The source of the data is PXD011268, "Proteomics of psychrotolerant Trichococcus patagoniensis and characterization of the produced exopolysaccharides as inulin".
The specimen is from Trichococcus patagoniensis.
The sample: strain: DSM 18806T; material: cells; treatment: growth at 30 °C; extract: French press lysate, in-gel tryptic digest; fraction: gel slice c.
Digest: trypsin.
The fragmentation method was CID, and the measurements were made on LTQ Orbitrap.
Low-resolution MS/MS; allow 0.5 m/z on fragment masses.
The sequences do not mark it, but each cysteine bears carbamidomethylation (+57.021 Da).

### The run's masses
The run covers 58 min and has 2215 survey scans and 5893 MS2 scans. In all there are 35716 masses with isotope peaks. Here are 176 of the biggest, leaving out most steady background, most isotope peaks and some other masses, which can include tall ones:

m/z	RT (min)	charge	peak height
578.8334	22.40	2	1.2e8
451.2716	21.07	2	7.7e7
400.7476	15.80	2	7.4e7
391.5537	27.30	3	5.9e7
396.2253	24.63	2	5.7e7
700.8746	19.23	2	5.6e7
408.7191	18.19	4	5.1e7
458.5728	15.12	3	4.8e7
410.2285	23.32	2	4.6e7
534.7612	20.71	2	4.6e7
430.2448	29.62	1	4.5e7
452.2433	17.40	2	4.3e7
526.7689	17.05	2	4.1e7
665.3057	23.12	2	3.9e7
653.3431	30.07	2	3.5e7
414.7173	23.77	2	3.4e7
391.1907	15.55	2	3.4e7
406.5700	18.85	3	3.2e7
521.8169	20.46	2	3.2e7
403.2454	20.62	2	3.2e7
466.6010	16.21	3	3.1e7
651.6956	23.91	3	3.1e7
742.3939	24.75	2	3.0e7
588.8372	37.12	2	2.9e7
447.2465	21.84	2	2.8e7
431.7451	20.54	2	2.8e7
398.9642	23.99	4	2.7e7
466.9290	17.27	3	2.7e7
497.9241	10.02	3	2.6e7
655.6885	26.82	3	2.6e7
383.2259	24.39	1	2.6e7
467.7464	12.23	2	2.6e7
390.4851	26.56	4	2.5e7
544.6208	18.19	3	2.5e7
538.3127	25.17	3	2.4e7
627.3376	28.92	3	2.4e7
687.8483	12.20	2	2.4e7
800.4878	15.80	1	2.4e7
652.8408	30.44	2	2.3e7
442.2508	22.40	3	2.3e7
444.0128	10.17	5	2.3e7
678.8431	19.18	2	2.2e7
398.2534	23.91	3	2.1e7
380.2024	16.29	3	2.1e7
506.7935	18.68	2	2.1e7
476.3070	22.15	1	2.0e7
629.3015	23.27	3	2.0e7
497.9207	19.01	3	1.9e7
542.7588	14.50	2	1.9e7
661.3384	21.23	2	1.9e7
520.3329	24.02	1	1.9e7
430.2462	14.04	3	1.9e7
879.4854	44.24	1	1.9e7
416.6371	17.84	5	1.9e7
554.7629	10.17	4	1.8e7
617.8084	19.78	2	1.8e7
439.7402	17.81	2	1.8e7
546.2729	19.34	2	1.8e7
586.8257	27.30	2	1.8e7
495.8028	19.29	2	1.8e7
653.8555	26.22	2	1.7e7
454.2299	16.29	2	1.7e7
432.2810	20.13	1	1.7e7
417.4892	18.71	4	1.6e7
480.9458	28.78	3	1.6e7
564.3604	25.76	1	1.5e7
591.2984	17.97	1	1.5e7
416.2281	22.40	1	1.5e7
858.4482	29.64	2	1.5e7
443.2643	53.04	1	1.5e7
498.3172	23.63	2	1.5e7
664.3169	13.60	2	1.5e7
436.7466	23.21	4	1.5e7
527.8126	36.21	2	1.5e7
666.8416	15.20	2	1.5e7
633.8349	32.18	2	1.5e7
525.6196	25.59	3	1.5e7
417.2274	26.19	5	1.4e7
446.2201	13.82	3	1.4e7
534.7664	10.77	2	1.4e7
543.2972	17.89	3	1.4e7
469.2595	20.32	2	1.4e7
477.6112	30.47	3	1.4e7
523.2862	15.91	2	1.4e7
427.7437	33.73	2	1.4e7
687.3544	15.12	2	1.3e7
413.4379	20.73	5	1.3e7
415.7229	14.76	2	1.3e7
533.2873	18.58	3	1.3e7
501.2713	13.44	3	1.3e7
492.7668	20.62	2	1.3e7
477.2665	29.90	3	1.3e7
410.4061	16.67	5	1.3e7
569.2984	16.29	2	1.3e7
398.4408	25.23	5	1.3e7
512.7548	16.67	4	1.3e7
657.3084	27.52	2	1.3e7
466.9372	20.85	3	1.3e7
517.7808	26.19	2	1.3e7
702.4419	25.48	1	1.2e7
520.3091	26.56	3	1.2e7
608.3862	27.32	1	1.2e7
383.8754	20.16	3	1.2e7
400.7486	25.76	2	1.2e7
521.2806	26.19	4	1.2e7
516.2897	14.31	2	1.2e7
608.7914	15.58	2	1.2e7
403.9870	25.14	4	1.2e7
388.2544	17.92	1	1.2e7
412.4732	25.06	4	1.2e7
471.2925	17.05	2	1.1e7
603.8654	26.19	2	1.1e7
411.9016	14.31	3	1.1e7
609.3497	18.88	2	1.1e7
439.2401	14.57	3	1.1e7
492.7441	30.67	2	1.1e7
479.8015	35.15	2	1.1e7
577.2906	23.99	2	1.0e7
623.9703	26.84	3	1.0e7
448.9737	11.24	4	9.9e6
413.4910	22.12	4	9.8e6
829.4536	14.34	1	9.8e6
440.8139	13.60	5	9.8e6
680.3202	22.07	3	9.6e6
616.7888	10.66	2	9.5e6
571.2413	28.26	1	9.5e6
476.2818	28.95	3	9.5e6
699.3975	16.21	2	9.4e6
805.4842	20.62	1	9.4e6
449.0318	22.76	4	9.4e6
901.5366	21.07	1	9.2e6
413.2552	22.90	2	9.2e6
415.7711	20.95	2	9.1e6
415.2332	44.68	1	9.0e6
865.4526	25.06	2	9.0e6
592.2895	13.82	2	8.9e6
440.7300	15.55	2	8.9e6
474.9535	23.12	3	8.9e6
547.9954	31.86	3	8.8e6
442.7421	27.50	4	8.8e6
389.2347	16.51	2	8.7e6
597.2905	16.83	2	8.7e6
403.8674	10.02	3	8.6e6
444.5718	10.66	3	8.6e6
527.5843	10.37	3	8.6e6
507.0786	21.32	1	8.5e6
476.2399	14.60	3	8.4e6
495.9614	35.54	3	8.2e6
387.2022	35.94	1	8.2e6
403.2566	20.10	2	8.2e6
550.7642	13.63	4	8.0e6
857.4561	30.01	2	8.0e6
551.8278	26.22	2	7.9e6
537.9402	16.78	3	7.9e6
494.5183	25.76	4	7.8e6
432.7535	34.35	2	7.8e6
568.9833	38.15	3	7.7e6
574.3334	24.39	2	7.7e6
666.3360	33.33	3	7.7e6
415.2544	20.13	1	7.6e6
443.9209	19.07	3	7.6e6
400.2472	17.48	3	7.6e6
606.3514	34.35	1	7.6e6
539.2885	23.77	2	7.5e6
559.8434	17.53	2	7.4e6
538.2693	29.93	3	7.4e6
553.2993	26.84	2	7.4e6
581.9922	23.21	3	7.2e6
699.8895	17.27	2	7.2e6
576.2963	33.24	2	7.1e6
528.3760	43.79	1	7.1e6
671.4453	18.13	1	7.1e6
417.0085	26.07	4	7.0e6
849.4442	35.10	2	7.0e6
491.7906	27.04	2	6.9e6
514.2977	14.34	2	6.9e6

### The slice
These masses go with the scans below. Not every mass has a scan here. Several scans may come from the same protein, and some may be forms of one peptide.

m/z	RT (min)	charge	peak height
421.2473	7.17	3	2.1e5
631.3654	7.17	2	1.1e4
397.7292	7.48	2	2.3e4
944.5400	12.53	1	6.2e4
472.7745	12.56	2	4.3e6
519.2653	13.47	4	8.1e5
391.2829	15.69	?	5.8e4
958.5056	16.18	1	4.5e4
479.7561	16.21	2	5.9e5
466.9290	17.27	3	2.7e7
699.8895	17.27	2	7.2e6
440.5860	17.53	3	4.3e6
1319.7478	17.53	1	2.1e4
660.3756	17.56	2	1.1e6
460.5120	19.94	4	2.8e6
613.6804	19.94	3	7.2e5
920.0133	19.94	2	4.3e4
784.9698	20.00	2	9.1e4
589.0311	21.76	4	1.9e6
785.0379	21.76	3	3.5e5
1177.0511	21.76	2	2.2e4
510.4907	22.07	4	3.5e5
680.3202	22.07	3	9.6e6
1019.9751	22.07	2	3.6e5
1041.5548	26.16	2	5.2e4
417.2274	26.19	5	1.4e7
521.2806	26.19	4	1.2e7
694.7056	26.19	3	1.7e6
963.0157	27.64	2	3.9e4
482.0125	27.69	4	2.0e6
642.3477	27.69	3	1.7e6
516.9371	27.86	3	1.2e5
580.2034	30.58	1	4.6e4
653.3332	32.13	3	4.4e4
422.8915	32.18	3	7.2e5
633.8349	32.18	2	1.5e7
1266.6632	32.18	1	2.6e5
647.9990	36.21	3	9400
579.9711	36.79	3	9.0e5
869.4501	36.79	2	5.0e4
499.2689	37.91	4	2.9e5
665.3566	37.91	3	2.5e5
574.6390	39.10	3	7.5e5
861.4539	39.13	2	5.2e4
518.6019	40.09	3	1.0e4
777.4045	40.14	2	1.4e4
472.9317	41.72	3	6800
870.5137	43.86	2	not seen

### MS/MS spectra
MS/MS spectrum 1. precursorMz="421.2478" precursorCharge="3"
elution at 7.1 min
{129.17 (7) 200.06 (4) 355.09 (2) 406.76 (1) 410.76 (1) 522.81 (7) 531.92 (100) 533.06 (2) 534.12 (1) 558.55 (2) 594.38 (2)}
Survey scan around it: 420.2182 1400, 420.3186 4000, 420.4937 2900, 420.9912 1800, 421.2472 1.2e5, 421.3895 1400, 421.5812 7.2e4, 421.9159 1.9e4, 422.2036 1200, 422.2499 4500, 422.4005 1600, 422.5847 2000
Putative peptide: AKPATAKGQYVK
Chance of being right: 90%
Fragment assignments:
  129.17 y1-H2O+
  200.06 b2+
  522.81 y10-H2O++
  531.92 y10++

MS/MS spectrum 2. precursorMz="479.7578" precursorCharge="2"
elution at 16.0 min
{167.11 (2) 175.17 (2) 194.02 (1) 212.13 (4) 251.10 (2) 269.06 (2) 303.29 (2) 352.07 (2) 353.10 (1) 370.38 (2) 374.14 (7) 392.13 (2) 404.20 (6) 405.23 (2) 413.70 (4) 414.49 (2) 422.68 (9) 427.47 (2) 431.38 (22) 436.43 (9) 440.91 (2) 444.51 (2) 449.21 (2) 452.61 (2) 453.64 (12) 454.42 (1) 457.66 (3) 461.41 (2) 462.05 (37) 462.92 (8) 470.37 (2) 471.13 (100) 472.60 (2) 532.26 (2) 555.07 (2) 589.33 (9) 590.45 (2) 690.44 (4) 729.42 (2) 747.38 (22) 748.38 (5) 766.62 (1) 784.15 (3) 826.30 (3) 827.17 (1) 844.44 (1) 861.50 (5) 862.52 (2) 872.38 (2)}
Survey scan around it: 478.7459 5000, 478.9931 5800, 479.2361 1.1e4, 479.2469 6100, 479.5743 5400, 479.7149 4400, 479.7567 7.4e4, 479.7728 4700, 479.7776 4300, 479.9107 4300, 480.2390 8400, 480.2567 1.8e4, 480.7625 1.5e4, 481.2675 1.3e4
Putative peptide: PNGTGKTQR
Chance of being right: 99%
Fragment assignments:
  175.17 y1+
  212.13 b2+
  251.10 b3-H2O+
  303.29 y2+
  374.14 y7++
  404.20 y3+
  422.68 y8-H2O++ or y8-NH3++
  431.38 y8++
  471.13 prec-H2O++
  532.26 y4+
  589.33 y5+
  590.45 y5+ M+1
  690.44 y6+
  747.38 y7+
  748.38 y7+ M+1
  861.50 y8+
  862.52 y8+ M+1

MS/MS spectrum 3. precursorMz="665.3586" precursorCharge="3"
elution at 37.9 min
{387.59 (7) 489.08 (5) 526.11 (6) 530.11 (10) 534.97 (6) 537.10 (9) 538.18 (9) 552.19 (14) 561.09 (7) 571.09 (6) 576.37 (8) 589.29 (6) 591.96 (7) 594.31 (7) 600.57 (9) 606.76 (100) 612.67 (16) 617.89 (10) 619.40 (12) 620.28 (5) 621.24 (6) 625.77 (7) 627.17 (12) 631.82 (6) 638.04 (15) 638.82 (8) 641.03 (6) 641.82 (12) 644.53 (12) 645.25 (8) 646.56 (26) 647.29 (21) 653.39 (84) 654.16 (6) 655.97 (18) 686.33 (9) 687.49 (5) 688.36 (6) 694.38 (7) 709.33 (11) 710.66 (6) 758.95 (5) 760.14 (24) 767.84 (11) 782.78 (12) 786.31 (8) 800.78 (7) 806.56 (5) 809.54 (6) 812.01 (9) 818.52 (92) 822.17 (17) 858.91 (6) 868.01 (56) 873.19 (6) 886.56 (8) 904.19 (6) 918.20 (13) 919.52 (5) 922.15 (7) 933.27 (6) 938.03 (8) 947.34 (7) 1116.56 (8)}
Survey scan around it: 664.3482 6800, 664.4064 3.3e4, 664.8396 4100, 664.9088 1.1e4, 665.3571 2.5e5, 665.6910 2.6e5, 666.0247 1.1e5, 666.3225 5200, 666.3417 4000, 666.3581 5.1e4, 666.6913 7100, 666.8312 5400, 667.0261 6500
Putative peptide: TGTVTM[Oxidation]DVTKAIDEIKAGK
Chance of being right: 99%
Fragment assignments:
  537.10 y10++
  589.29 b6-H2O+
  617.89 b12++
  645.25 y6+
  767.84 y14++
  818.52 y15++
  868.01 y16++

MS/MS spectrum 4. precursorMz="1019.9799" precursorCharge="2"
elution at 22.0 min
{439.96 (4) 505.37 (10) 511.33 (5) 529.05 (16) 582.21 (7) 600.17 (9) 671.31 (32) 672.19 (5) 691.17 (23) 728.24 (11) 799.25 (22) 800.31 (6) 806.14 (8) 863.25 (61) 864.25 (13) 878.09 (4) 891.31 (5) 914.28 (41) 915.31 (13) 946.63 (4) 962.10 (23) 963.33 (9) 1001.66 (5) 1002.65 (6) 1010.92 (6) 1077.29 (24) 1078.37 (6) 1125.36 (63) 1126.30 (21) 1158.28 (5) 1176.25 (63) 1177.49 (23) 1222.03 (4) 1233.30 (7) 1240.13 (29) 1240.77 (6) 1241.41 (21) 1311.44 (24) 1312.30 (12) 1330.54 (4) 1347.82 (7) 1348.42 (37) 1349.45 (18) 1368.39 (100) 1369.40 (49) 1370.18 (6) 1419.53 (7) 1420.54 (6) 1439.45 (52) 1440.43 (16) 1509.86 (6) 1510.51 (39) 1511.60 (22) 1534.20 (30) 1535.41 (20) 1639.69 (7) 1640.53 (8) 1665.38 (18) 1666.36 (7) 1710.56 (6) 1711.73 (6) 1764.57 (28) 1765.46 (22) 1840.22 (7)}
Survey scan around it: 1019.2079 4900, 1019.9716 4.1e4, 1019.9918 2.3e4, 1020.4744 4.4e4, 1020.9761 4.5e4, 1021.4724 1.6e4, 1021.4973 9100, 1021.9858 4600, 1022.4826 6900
Putative peptide: AKEAEAAGADYVGDADMVQK
Chance of being right: 99%
Fragment assignments:
  529.05 b5+
  582.21 b6-H2O+
  600.17 b6+
  671.31 b7+
  672.19 b7+ M+1
  691.17 y6+
  728.24 b8+
  799.25 b9+
  800.31 b9+ M+1
  806.14 y7+
  863.25 y8+
  864.25 y8+ M+1
  914.28 b10+
  915.31 b10+ M+1
  962.10 y9+
  1010.92 prec-H2O++
  1077.29 b11+
  1078.37 b11+ M+1
  1125.36 y10+
  1126.30 y10+ M+1
  1158.28 b12-H2O+
  1176.25 b12+
  1233.30 b13+
  1311.44 y12+
  1312.30 y12+ M+1
  1330.54 b14-H2O+
  1348.42 b14+
  1349.45 b14+ M+1
  1368.39 y13+
  1369.40 y13+ M+1
  1419.53 b15+
  1420.54 b15+ M+1
  1439.45 y14+
  1440.43 y14+ M+1
  1510.51 y15+
  1511.60 y15+ M+1
  1639.69 y16+
  1640.53 y16+ M+1
  1665.38 b17+
  1666.36 b17+ M+1
  1710.56 y17+
  1711.73 y17+ M+1
  1764.57 b18+
  1765.46 b18+ M+1

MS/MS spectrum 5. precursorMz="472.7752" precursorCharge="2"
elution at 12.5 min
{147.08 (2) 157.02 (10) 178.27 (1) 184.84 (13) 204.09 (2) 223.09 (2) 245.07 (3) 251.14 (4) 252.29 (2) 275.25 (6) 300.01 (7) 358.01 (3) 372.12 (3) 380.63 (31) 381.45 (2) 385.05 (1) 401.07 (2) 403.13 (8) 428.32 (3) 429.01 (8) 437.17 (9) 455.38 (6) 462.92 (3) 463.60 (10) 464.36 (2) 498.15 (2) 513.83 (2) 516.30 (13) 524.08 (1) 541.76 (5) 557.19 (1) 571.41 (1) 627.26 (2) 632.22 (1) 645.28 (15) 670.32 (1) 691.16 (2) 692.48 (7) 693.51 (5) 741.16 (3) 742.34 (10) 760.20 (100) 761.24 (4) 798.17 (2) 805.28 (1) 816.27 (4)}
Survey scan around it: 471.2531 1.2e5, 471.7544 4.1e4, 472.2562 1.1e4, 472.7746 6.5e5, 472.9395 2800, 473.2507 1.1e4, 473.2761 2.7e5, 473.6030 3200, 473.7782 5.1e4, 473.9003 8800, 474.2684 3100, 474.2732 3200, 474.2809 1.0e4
Putative peptide: AIDEIKAGK
Chance of being right: 99%
Fragment assignments:
  157.02 a2+
  184.84 b2+
  204.09 y2+
  275.25 y3+
  300.01 b3+
  380.63 y7++
  401.07 a4+
  403.13 y4+
  429.01 b4+
  437.17 y8++
  463.60 prec-H2O++
  516.30 y5+
  645.28 y6+
  741.16 b7+
  742.34 y7-H2O+
  760.20 y7+
  761.24 y7+ M+1
  798.17 b8+

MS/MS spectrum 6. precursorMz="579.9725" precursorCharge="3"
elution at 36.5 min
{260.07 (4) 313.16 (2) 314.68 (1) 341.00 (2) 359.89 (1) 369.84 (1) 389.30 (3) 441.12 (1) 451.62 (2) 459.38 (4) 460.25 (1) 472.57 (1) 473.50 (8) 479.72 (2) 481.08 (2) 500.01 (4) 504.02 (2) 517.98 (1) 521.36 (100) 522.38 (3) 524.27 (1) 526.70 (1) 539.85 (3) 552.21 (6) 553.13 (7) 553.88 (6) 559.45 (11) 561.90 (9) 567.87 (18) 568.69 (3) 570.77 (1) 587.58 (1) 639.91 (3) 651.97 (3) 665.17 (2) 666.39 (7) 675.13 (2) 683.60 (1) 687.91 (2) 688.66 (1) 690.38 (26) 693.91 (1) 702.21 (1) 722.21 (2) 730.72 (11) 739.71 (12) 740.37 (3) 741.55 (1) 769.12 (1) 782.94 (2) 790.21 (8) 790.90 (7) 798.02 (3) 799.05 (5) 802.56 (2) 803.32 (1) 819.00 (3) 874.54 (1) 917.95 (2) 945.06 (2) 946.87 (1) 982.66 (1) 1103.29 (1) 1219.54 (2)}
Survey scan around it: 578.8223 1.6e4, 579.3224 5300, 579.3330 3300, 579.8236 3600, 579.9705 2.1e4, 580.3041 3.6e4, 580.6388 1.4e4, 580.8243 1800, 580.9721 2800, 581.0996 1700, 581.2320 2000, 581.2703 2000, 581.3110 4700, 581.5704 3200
Relative to scan 3, this peptide measures about 256.16 Da lighter. Shifted by that mass, divided by the ion's charge: that scan's y6+ to 389.30 (y3+ here), y14++ to 639.91 (y11++ here), y15++ to 690.38 (y12++ here).
Putative peptide: TGTVTM[Oxidation]DVTKAIDEIK
Chance of being right: 99%
Fragment assignments:
  341.00 b4-H2O+
  389.30 y3+
  459.38 y8++
  521.36 y14-H2O+++
  552.21 b11-H2O++
  639.91 y11++
  666.39 b13-H2O++
  690.38 y12++
  722.21 b7+
  730.72 b14-H2O++ or y13-H2O++
  739.71 y13++ or b14++
  819.00 y15++

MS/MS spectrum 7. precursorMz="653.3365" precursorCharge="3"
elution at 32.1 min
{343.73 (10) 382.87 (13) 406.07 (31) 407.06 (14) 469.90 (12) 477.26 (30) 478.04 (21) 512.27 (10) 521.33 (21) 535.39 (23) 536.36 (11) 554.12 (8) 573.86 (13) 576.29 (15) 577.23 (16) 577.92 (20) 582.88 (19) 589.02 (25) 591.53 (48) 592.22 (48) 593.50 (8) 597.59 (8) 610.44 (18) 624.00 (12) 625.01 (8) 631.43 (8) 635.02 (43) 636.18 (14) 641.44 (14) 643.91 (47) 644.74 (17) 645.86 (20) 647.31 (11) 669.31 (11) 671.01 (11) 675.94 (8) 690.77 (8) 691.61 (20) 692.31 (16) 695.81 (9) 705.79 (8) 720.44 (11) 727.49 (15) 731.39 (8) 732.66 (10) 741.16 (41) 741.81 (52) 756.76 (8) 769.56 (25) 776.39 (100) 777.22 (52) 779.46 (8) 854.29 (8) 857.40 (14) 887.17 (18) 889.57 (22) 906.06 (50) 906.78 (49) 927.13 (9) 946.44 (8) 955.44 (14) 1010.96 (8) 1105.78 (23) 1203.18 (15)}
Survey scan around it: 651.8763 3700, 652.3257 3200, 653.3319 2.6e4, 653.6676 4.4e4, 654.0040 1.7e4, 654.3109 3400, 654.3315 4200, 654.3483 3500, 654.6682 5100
Putative peptide: SM[Oxidation]TGHLLGAAGGIEAVACVK
Chance of being right: 99%
Fragment assignments:
  406.07 y3+
  477.26 y4+
  512.27 b5-H2O+
  535.39 b12++
  576.29 y5+
  582.88 b13-H2O++
  591.53 b13++
  647.31 y6+
  692.31 b15++
  705.79 y15-H2O++
  741.81 b16++
  776.39 y7+
  777.22 y7+ M+1
  857.40 b18++
  889.57 y8+
  906.78 b19++
  946.44 y9+
  955.44 b10+

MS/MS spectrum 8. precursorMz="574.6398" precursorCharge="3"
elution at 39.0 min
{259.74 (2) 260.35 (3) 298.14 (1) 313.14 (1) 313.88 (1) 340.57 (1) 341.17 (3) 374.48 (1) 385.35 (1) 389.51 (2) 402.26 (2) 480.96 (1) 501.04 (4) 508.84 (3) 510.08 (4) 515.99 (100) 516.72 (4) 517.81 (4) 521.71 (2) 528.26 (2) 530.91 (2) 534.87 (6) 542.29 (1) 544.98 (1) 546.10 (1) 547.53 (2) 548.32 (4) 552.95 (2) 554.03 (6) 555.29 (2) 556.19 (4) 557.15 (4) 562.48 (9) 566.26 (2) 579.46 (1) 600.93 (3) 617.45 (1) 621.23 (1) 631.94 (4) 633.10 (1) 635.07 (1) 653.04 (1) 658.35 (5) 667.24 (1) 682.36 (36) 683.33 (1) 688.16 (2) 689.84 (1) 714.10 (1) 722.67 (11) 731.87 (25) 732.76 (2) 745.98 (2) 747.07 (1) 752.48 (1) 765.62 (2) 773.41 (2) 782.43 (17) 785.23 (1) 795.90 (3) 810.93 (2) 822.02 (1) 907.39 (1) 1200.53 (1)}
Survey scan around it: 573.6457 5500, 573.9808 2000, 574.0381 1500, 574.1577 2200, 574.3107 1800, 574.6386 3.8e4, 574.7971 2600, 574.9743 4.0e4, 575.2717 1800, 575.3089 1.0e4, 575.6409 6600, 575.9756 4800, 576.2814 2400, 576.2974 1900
Compared with scan 6, the neutral mass is about 16.00 Da lighter. The peaks in common include that scan's y3+. Moved by the same mass, divided by the ion's charge: scan 6's y11++ to 631.94, y12++ to 682.36.
Putative peptide: TGTVTMDVTKAIDEIK
Chance of being right: 99%
Fragment assignments:
  389.51 y3+
  517.81 b10++
  600.93 b12-H2O++
  631.94 y11++
  682.36 y12++
  731.87 b14++ or y13++
  782.43 y14++

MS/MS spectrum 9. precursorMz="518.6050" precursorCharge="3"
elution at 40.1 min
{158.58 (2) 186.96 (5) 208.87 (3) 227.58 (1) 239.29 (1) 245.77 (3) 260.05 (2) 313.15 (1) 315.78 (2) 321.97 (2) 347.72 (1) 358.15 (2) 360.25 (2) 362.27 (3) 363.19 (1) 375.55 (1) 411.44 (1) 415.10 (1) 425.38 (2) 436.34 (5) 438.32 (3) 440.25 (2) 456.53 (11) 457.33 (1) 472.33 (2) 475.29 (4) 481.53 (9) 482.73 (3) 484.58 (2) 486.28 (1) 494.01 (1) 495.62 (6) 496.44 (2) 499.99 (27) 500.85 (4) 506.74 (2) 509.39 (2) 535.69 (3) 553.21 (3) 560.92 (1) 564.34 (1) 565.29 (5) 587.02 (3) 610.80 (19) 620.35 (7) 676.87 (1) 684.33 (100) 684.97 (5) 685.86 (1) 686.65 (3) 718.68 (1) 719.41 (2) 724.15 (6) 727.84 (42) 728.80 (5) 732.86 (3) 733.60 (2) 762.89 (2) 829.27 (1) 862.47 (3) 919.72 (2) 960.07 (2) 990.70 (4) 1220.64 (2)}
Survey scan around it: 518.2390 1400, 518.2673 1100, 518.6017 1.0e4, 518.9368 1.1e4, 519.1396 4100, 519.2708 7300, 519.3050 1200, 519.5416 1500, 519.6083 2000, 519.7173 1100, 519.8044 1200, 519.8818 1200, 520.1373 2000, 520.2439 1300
Putative peptide: VSFDDAKLLENFR
Chance of being right: 99%
Fragment assignments:
  186.96 b2+
  436.34 y3+
  456.53 y11+++
  565.29 y4+
  610.80 y10++
  684.33 y11++
  727.84 y12++
  990.70 y8+

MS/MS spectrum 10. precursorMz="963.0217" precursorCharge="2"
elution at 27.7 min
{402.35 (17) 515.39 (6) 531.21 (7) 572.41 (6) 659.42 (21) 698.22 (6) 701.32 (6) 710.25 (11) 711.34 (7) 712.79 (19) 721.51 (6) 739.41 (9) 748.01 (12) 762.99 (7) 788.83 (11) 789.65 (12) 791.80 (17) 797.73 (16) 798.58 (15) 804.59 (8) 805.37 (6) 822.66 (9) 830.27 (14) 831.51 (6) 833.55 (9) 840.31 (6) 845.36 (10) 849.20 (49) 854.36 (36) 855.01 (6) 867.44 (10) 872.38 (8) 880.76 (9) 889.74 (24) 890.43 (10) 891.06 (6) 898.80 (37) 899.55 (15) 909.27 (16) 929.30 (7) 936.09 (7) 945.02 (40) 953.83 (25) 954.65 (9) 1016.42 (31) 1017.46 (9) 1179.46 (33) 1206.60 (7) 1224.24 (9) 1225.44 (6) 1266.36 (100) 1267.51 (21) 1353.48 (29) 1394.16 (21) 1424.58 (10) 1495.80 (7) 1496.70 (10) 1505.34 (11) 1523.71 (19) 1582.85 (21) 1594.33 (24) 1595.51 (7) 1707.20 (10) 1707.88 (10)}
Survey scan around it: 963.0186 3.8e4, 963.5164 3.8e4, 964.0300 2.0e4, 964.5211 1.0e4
Putative peptide: KVDSTKSYSVEEAVALAK
Chance of being right: 99%
Fragment assignments:
  402.35 y4+
  531.21 b5+
  572.41 y6+
  659.42 b6+
  701.32 y7+
  712.79 b13++
  739.41 y14-H2O++
  791.80 y15++
  797.73 b15++
  830.27 y8+
  840.31 y16-H2O++
  849.20 y16++
  854.36 b16++
  889.74 b17++ or y17-H2O++
  898.80 y17++
  909.27 b8+
  929.30 y9+
  953.83 prec-H2O++
  1016.42 y10+
  1017.46 y10+ M+1
  1179.46 y11+
  1206.60 b11-H2O+
  1224.24 b11+
  1266.36 y12+
  1267.51 y12+ M+1
  1353.48 b12+
  1424.58 b13+
  1523.71 b14+
  1582.85 y15+
  1707.88 b16+

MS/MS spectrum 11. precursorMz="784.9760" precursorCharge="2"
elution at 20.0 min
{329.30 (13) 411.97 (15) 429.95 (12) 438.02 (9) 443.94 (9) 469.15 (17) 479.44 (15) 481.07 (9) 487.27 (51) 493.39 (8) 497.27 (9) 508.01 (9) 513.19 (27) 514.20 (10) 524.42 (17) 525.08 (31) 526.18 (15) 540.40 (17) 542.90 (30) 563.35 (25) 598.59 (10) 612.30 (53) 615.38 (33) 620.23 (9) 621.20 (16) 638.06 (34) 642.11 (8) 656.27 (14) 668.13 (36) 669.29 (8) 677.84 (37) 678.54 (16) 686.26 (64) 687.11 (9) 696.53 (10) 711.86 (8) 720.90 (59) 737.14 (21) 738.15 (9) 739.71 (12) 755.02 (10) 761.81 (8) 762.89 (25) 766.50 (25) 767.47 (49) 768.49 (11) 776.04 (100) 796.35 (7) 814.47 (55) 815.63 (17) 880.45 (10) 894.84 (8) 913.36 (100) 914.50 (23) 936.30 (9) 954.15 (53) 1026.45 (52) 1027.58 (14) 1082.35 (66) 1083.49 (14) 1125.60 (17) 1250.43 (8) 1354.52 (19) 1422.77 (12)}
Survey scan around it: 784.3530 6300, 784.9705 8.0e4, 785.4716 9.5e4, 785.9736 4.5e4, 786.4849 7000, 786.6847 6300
Putative peptide: TINDVIVKAKPATAK
Chance of being right: 99%
Fragment assignments:
  443.94 b4+
  487.27 y5+
  525.08 b5-H2O+
  542.90 b5+
  563.35 y11++
  615.38 y6+
  638.06 b6-H2O+
  656.27 b6+
  677.84 y13++
  686.26 y7+
  687.11 y7+ M+1
  711.86 b14++
  737.14 b7-H2O+
  776.04 prec-H2O++
  796.35 y8-H2O+
  814.47 y8+
  815.63 y8+ M+1
  913.36 y9+
  914.50 y9+ M+1
  936.30 b9-H2O+
  954.15 b9+
  1026.45 y10+
  1027.58 y10+ M+1
  1082.35 b10+
  1083.49 b10+ M+1
  1125.60 y11+
  1250.43 b12+
  1354.52 y13+
  1422.77 b14+

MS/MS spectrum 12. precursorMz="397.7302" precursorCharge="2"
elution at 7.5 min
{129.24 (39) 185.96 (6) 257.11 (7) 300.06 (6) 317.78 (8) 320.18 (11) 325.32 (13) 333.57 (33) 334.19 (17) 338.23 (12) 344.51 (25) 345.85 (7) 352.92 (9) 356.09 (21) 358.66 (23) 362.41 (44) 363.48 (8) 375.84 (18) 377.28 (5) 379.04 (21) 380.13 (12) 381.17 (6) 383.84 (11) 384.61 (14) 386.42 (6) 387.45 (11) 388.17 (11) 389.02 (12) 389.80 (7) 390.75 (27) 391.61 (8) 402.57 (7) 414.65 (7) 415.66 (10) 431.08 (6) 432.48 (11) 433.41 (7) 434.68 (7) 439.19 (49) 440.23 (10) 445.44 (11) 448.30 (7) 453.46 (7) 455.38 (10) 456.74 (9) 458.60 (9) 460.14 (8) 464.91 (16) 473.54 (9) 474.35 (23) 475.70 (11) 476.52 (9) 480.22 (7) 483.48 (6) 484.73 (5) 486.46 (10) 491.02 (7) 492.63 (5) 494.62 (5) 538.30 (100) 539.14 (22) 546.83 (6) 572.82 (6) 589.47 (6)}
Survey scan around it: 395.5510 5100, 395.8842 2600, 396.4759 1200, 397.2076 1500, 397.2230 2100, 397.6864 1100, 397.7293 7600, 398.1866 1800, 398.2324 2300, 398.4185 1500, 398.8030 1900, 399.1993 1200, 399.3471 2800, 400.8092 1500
Putative peptide: AGKVTYR
Chance of being right: 98%
Fragment assignments:
  129.24 b2+
  257.11 b3+
  320.18 y2-H2O+
  333.57 y5++
  338.23 y2+ or b4-H2O+
  356.09 b4+
  362.41 y6++
  389.02 prec-H2O++
  439.19 y3+
  538.30 y4+
  539.14 y4+ M+1

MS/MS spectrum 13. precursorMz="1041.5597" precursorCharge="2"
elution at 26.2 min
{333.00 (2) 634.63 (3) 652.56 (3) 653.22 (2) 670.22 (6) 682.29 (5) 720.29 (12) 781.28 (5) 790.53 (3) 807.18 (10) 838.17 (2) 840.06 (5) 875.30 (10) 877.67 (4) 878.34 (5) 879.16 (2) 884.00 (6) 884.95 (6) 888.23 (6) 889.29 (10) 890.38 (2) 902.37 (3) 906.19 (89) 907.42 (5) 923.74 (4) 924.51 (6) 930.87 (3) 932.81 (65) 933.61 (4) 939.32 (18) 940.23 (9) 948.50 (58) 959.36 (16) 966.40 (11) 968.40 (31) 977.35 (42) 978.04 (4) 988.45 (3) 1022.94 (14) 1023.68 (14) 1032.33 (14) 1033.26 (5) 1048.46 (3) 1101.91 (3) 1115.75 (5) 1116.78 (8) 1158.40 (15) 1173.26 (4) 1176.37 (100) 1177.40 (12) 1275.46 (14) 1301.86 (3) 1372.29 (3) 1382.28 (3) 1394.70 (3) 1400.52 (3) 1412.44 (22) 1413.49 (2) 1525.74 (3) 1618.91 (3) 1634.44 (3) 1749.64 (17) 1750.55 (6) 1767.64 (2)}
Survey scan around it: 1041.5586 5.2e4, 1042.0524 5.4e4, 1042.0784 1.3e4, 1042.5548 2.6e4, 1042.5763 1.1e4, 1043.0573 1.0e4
Putative peptide: ADKAGNIHVPIGKVSFDDAK
Chance of being right: 99%
Fragment assignments:
  333.00 y3+
  653.22 b7-NH3+
  670.22 b7+
  682.29 y6+
  781.28 y7+
  807.18 b8+
  875.30 b17++ or y17-H2O++
  878.34 a9+
  888.23 b9-H2O+
  889.29 b9-NH3+
  890.38 b9-NH3+ M+1
  906.19 b9+
  932.81 b18++
  939.32 y18-H2O++
  948.50 y18++
  959.36 b19-H2O++
  966.40 y9+
  968.40 b19++
  1032.33 prec-H2O++
  1158.40 y11-H2O+
  1173.26 b12+
  1176.37 y11+
  1177.40 y11+ M+1
  1275.46 y12+
  1394.70 y13-H2O+
  1400.52 b14+
  1412.44 y13+
  1413.49 y13+ M+1
  1525.74 y14+
  1749.64 b17+
  1750.55 b17+ M+1
  1767.64 y17+

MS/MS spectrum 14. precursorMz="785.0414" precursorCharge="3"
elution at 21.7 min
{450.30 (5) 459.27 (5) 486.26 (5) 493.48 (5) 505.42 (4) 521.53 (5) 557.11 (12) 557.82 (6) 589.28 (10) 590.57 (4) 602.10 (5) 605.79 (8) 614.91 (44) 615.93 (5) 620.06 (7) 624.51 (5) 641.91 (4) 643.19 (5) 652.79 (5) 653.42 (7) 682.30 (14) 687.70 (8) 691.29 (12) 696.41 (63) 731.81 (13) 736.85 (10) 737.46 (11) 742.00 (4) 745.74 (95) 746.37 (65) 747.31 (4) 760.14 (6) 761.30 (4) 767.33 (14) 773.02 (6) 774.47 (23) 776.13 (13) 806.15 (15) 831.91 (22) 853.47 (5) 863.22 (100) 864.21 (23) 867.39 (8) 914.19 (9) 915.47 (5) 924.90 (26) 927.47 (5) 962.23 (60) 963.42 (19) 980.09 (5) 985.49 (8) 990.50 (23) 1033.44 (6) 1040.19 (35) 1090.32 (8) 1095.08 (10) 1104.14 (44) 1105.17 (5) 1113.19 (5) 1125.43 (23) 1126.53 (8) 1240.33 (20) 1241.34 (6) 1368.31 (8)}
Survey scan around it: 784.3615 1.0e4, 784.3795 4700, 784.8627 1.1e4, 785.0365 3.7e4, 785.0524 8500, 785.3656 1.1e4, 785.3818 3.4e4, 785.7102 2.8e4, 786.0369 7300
Relative to scan 4, the neutral mass is about 314.16 Da heavier. Shared peaks include that scan's y6+, y7+, y8+, y9+, y10+ and y13+. Moved by the same mass: that scan's b6+ to 914.19 (b9+ here), b7+ to 985.49 (b10+ here), b9+ to 1113.19 (b12+ here).
Putative peptide: GEKAKEAEAAGADYVGDADMVQK
Chance of being right: 99%
Fragment assignments:
  521.53 b11++
  557.11 b12++
  602.10 y5-H2O+
  605.79 b13-H2O++
  614.91 b13++
  620.06 y5+
  643.19 b6+
  691.29 y6+
  696.41 b14++
  736.85 b15-H2O++
  745.74 b15++
  774.47 b16++
  806.15 y7+
  831.91 b17++
  863.22 y8+
  864.21 y8+ M+1
  867.39 b18++
  914.19 b9+
  924.90 b19++
  962.23 y9+
  963.42 y9+ M+1
  985.49 b10+
  990.50 b20++
  1040.19 b21++
  1095.08 b22-H2O++
  1104.14 b22++
  1113.19 b12+
  1125.43 y10+
  1126.53 y10+ M+1
  1240.33 y11+
  1241.34 y11+ M+1
  1368.31 y13+

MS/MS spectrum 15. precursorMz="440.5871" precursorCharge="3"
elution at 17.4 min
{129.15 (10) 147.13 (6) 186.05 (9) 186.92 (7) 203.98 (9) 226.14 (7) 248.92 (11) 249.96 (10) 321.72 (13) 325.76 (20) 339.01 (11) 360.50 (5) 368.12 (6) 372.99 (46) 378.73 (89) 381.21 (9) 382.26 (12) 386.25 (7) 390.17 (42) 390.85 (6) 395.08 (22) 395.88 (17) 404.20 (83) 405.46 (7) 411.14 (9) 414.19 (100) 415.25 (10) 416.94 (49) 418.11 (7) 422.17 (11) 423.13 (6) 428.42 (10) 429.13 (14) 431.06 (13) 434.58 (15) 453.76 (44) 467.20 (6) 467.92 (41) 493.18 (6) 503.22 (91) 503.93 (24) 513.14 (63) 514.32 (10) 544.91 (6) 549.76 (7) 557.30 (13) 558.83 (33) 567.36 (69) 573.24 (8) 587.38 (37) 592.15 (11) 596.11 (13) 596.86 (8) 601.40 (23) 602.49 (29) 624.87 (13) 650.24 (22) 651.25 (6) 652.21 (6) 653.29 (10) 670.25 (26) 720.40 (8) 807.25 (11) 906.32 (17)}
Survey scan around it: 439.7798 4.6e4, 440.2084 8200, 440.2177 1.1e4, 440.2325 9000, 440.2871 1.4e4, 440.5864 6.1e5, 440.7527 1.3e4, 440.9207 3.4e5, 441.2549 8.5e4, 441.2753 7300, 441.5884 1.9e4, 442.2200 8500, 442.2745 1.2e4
Relative to scan 13, this peptide measures about 762.37 Da lighter. Recurring here: scan 13's b7+, b8+ and b9+. Moved by the same mass, divided by the ion's charge: that scan's b19++ to 587.38 (b12++ here), y9+ to 203.98 (y2+ here), y11+ to 414.19 (y4+ here), y12+ to 513.14 (y5+ here), y13+ to 650.24 (y6+ here).
Putative peptide: ADKAGNIHVPIGK
Chance of being right: 99%
Fragment assignments:
  147.13 y1+
  186.05 y2-H2O+
  203.98 y2+
  325.76 y6++
  368.12 b4-H2O+
  372.99 b11+++
  378.73 y11+++
  382.26 y7++
  386.25 b4+
  395.08 b8-H2O++
  404.20 b8++
  414.19 y4+
  415.25 y4+ M+1
  416.94 y12+++
  434.58 prec-H2O+++
  453.76 b9++
  467.92 y9++
  493.18 b10-H2O++
  503.22 y10++
  513.14 y5+
  514.32 y5+ M+1
  549.76 b11-H2O++
  557.30 b6+
  558.83 b11++
  567.36 y11++
  587.38 b12++
  624.87 y12++
  650.24 y6+
  651.25 y6+ M+1
  652.21 b7-H2O+
  670.25 b7+
  807.25 b8+
  906.32 b9+

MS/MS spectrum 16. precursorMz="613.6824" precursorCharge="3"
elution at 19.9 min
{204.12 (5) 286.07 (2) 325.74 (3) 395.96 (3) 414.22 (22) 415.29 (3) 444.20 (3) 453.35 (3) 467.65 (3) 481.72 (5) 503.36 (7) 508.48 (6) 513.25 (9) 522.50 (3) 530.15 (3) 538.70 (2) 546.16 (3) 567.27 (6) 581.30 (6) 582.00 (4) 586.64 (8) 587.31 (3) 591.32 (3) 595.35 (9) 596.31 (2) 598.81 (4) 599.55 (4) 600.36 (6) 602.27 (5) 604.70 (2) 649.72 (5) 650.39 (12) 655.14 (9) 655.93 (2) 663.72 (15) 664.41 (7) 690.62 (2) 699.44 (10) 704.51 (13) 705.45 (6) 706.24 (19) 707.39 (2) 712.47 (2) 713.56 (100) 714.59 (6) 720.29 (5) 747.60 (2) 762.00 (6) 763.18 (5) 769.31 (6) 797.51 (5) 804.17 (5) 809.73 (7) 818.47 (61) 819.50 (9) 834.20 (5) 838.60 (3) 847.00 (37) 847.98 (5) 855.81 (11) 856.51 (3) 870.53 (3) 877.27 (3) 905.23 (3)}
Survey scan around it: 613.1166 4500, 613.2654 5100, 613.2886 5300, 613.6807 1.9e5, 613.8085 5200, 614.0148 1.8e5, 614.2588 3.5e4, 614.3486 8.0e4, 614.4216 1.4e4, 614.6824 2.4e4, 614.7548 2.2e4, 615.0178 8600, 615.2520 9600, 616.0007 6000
Relative to scan 15, the neutral mass is about 519.29 Da heavier. Shared peaks include scan 15's y2+, y4+, y5+ and y6+. Shifted by that mass, divided by the ion's charge: scan 15's b8++ to 663.72 (b12++ here), b9++ to 713.56 (b13++ here), b11++ to 818.47 (b15++ here), b12++ to 847.00 (b16++ here).
Putative peptide: VTYRADKAGNIHVPIGK
Chance of being right: 99%
Fragment assignments:
  204.12 y2+
  414.22 y4+
  415.29 y4+ M+1
  513.25 y5+
  586.64 b11-H2O++ or b11-NH3++
  591.32 b5+
  595.35 b11++
  650.39 y6+
  655.14 b12-H2O++ or b12-NH3++
  663.72 b12++
  704.51 b13-H2O++
  706.24 b6+
  707.39 b6+ M+1
  713.56 b13++
  818.47 b15++
  847.00 b16++
  870.53 y16++

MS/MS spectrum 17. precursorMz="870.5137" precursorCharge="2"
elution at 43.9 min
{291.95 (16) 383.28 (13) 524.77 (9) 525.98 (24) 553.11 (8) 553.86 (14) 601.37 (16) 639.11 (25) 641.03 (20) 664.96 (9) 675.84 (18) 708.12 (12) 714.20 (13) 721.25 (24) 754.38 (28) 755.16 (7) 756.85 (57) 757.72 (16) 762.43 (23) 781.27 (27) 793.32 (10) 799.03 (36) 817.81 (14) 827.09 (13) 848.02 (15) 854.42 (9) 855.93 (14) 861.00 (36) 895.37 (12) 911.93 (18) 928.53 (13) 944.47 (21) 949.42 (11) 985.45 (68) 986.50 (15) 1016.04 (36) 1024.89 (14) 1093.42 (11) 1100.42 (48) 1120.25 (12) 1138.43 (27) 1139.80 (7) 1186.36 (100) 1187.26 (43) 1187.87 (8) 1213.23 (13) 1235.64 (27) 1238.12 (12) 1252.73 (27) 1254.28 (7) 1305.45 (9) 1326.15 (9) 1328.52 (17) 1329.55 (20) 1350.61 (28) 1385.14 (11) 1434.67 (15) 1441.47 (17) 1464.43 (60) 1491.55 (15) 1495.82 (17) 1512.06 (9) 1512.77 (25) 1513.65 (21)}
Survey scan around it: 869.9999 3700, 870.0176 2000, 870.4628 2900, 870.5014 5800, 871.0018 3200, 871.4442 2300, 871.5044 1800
Putative peptide: no confident match

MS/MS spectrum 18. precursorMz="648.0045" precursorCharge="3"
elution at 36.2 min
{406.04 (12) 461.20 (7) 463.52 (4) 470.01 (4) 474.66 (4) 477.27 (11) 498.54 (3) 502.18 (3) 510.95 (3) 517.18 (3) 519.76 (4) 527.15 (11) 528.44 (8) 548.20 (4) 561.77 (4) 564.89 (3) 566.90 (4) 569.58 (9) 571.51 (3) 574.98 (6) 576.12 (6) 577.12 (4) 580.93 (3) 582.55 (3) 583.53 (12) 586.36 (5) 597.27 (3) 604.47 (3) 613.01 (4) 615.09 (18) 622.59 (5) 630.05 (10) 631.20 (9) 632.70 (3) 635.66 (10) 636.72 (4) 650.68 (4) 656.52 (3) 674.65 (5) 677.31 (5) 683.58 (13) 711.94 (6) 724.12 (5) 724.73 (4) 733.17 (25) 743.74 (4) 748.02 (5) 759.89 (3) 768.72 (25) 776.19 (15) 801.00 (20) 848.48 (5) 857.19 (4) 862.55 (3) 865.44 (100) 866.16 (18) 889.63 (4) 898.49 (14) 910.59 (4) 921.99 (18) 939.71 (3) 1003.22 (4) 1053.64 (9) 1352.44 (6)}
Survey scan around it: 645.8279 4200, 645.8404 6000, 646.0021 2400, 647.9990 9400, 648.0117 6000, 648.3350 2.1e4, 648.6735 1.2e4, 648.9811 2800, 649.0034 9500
Relative to scan 7, this peptide measures about 16.00 Da lighter. Recurring here: that scan's y3+, y4+, y5+ and y7+. Shifted by that mass, divided by the ion's charge: scan 7's b12++ to 527.15, b13++ to 583.53, b19++ to 898.49.
Putative peptide: SMTGHLLGAAGGIEAVACVK
Chance of being right: 99%
Fragment assignments:
  406.04 y3+
  477.27 y4+
  502.18 y10++
  527.15 b12++
  576.12 y5+
  583.53 b13++
  630.05 y6-NH3+
  683.58 b15++
  733.17 b16++
  768.72 b17++
  776.19 y7+
  862.55 y18++
  898.49 b19++

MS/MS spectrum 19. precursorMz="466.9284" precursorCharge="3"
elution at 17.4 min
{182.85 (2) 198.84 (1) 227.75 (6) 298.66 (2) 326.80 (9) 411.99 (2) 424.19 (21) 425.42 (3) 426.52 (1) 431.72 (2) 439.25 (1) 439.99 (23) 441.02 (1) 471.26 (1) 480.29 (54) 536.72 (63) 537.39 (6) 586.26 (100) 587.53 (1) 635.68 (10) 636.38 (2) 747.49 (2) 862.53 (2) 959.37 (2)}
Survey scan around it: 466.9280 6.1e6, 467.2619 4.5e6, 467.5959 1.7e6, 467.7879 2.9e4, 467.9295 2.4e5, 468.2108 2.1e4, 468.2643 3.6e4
Putative peptide: GAVVLPN[Deamidated]GTGKTQR
Chance of being right: 85%
Alternative assignments: another sequence or form [15%]
Fragment assignments:
  326.80 b7++
  424.19 y12+++
  431.72 y8++
  439.99 b5+
  441.02 b5+ M+1
  480.29 y9++
  536.72 y10++
  537.39 b6+
  586.26 y11++
  635.68 y12++
  959.37 y9+

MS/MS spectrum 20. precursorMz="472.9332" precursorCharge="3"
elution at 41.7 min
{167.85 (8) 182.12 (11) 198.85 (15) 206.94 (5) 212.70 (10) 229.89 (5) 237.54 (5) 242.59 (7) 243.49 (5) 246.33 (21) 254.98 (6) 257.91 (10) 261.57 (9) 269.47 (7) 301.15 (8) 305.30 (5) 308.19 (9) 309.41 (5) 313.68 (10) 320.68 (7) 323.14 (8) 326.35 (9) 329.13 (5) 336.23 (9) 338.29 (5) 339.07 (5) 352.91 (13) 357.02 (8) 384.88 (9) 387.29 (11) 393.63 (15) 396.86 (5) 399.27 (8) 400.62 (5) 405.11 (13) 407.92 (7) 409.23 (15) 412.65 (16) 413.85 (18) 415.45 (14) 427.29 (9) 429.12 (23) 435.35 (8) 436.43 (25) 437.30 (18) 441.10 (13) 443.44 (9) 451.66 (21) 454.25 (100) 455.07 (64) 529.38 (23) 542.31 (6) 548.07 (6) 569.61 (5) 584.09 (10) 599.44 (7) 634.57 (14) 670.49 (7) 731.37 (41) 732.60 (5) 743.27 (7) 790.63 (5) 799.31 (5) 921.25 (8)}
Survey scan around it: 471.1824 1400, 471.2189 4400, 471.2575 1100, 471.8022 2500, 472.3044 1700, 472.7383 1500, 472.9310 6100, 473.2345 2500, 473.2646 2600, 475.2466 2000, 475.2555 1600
Putative peptide: unassigned

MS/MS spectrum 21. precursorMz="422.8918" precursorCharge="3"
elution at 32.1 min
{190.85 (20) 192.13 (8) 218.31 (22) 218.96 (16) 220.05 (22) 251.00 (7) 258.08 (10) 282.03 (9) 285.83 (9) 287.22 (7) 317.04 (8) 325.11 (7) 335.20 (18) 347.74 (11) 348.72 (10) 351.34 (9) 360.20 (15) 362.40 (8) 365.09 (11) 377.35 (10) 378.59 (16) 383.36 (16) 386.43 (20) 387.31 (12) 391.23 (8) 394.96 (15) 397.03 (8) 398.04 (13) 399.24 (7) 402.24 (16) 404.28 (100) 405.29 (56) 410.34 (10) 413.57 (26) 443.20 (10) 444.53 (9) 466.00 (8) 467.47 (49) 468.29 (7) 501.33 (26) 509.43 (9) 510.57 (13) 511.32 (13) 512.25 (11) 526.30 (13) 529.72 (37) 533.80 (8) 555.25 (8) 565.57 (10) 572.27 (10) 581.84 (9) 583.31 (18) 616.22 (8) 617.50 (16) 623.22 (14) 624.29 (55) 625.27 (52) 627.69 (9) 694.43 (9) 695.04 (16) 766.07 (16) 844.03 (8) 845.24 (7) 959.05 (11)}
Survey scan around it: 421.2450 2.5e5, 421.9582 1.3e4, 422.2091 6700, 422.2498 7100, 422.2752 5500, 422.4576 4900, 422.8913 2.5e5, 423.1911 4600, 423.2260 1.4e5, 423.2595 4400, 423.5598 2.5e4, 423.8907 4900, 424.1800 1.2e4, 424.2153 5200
Relative to scan 10, this peptide measures about 658.38 Da lighter. Shared peaks include scan 10's y4+ and y6+. Shifted by that mass: that scan's b8+ to 251.00 (b2+ here).
Putative peptide: SYSVEEAVALAK
Chance of being right: 90%
Fragment assignments:
  218.31 y2+
  251.00 b2+
  351.34 y7++
  402.24 y4+
  501.33 y5+
  572.27 y6+

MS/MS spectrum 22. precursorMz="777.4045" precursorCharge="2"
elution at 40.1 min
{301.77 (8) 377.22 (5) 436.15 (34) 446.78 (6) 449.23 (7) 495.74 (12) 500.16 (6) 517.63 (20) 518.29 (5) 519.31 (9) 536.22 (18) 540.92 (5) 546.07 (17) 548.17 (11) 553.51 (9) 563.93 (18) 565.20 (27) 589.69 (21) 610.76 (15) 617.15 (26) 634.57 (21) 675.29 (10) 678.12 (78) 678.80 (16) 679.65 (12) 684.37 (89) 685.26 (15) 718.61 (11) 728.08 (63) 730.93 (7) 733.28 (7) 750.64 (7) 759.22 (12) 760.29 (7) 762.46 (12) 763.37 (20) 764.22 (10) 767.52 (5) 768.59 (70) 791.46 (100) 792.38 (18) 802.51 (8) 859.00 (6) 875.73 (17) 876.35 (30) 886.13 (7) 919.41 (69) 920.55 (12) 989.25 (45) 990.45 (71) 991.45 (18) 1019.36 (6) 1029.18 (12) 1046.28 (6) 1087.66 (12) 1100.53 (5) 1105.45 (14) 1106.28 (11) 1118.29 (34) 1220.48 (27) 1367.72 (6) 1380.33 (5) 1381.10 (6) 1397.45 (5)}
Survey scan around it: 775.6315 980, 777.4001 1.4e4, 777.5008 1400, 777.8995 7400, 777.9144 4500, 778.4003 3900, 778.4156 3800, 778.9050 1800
The same neutral mass as scan 9, in a different charge state and at about the same time. Shared peaks include that scan's y3+, y4+, y8+, y10++, y11++ and y12++.
Putative peptide: VSFDDAKLLENFR
Chance of being right: 99%
Fragment assignments:
  436.15 y3+
  449.23 b4+
  495.74 y8++
  536.22 a5+
  546.07 b5-H2O+
  548.17 y4-NH3+
  553.51 y9++
  563.93 b5+
  565.20 y4+
  610.76 y10++
  617.15 b6-H2O+
  678.12 y5+
  684.37 y11++
  728.08 y12++
  763.37 b7+
  764.22 b7+ M+1
  768.59 prec-H2O++
  791.46 y6+
  792.38 y6+ M+1
  876.35 b8+
  919.41 y7+
  920.55 y7+ M+1
  989.25 b9+
  990.45 y8+
  991.45 y8+ M+1
  1100.53 b10-H2O+
  1105.45 y9+
  1106.28 y9+ M+1
  1118.29 b10+
  1220.48 y10+
  1367.72 y11+

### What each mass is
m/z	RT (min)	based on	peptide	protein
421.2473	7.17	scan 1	AKPATAKGQYVK	rplA
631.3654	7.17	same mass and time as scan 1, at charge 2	AKPATAKGQYVK	rplA
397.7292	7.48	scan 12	AGKVTYR	rplA
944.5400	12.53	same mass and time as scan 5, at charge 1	AIDEIKAGK	rplA
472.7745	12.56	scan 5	AIDEIKAGK	rplA
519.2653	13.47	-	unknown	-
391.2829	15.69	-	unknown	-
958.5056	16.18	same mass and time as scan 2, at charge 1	PNGTGKTQR	rplA
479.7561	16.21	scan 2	PNGTGKTQR	rplA
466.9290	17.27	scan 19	GAVVLPN[Deamidated]GTGKTQR	rplA
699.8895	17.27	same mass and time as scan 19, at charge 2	GAVVLPN[Deamidated]GTGKTQR	rplA
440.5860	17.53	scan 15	ADKAGNIHVPIGK	rplA
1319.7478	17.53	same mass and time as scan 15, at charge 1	ADKAGNIHVPIGK	rplA
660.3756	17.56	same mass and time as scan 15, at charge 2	ADKAGNIHVPIGK	rplA
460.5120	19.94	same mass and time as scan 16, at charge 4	VTYRADKAGNIHVPIGK	rplA
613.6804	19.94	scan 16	VTYRADKAGNIHVPIGK	rplA
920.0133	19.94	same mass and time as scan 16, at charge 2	VTYRADKAGNIHVPIGK	rplA
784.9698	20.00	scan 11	TINDVIVKAKPATAK	rplA
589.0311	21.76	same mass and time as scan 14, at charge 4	GEKAKEAEAAGADYVGDADMVQK	rplA
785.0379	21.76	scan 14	GEKAKEAEAAGADYVGDADMVQK	rplA
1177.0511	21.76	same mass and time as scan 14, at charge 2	GEKAKEAEAAGADYVGDADMVQK	rplA
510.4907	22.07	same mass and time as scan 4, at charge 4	AKEAEAAGADYVGDADMVQK	rplA
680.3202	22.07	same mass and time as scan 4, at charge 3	AKEAEAAGADYVGDADMVQK	rplA
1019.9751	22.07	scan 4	AKEAEAAGADYVGDADMVQK	rplA
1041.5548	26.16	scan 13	ADKAGNIHVPIGKVSFDDAK	rplA
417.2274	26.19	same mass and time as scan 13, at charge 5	ADKAGNIHVPIGKVSFDDAK	rplA
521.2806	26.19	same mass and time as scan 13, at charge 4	ADKAGNIHVPIGKVSFDDAK	rplA
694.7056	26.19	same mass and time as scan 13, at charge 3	ADKAGNIHVPIGKVSFDDAK	rplA
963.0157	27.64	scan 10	KVDSTKSYSVEEAVALAK	rplA
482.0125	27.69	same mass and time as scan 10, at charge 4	KVDSTKSYSVEEAVALAK	rplA
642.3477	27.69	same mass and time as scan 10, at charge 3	KVDSTKSYSVEEAVALAK	rplA
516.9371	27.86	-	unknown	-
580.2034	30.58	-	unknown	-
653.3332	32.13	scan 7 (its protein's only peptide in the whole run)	SM[Oxidation]TGHLLGAAGGIEAVACVK	3-oxoacyl-[acyl-carrier-protein] synthase 2 (A0A2T5IKG9) (rests on one peptide)
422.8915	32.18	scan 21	SYSVEEAVALAK	rplA
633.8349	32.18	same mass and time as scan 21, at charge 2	SYSVEEAVALAK	rplA
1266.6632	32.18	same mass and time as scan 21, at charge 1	SYSVEEAVALAK	rplA
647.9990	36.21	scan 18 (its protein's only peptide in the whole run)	SMTGHLLGAAGGIEAVACVK	3-oxoacyl-[acyl-carrier-protein] synthase 2 (A0A2T5IKG9) (rests on one peptide)
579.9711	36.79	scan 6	TGTVTM[Oxidation]DVTKAIDEIK	rplA
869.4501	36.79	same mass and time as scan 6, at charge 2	TGTVTM[Oxidation]DVTKAIDEIK	rplA
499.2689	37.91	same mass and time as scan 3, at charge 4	TGTVTM[Oxidation]DVTKAIDEIKAGK	rplA
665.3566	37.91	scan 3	TGTVTM[Oxidation]DVTKAIDEIKAGK	rplA
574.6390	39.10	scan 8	TGTVTMDVTKAIDEIK	rplA
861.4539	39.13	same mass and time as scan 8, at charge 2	TGTVTMDVTKAIDEIK	rplA
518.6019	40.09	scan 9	VSFDDAKLLENFR	rplA
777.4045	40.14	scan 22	VSFDDAKLLENFR	rplA
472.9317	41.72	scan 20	unknown	-
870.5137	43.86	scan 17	unknown	-

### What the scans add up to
- Scans 1, 2, 3, 4, 5, 6, 8, 9, 10, 11, 12, 13, 14, 15, 16, 19, 21 and 22: 16 peptides of Large ribosomal subunit protein uL1 (rplA, A0A2T5IJB3). These scans cover residues 14-31, 61-74, 81-103 and 142-210 of its 229 residues.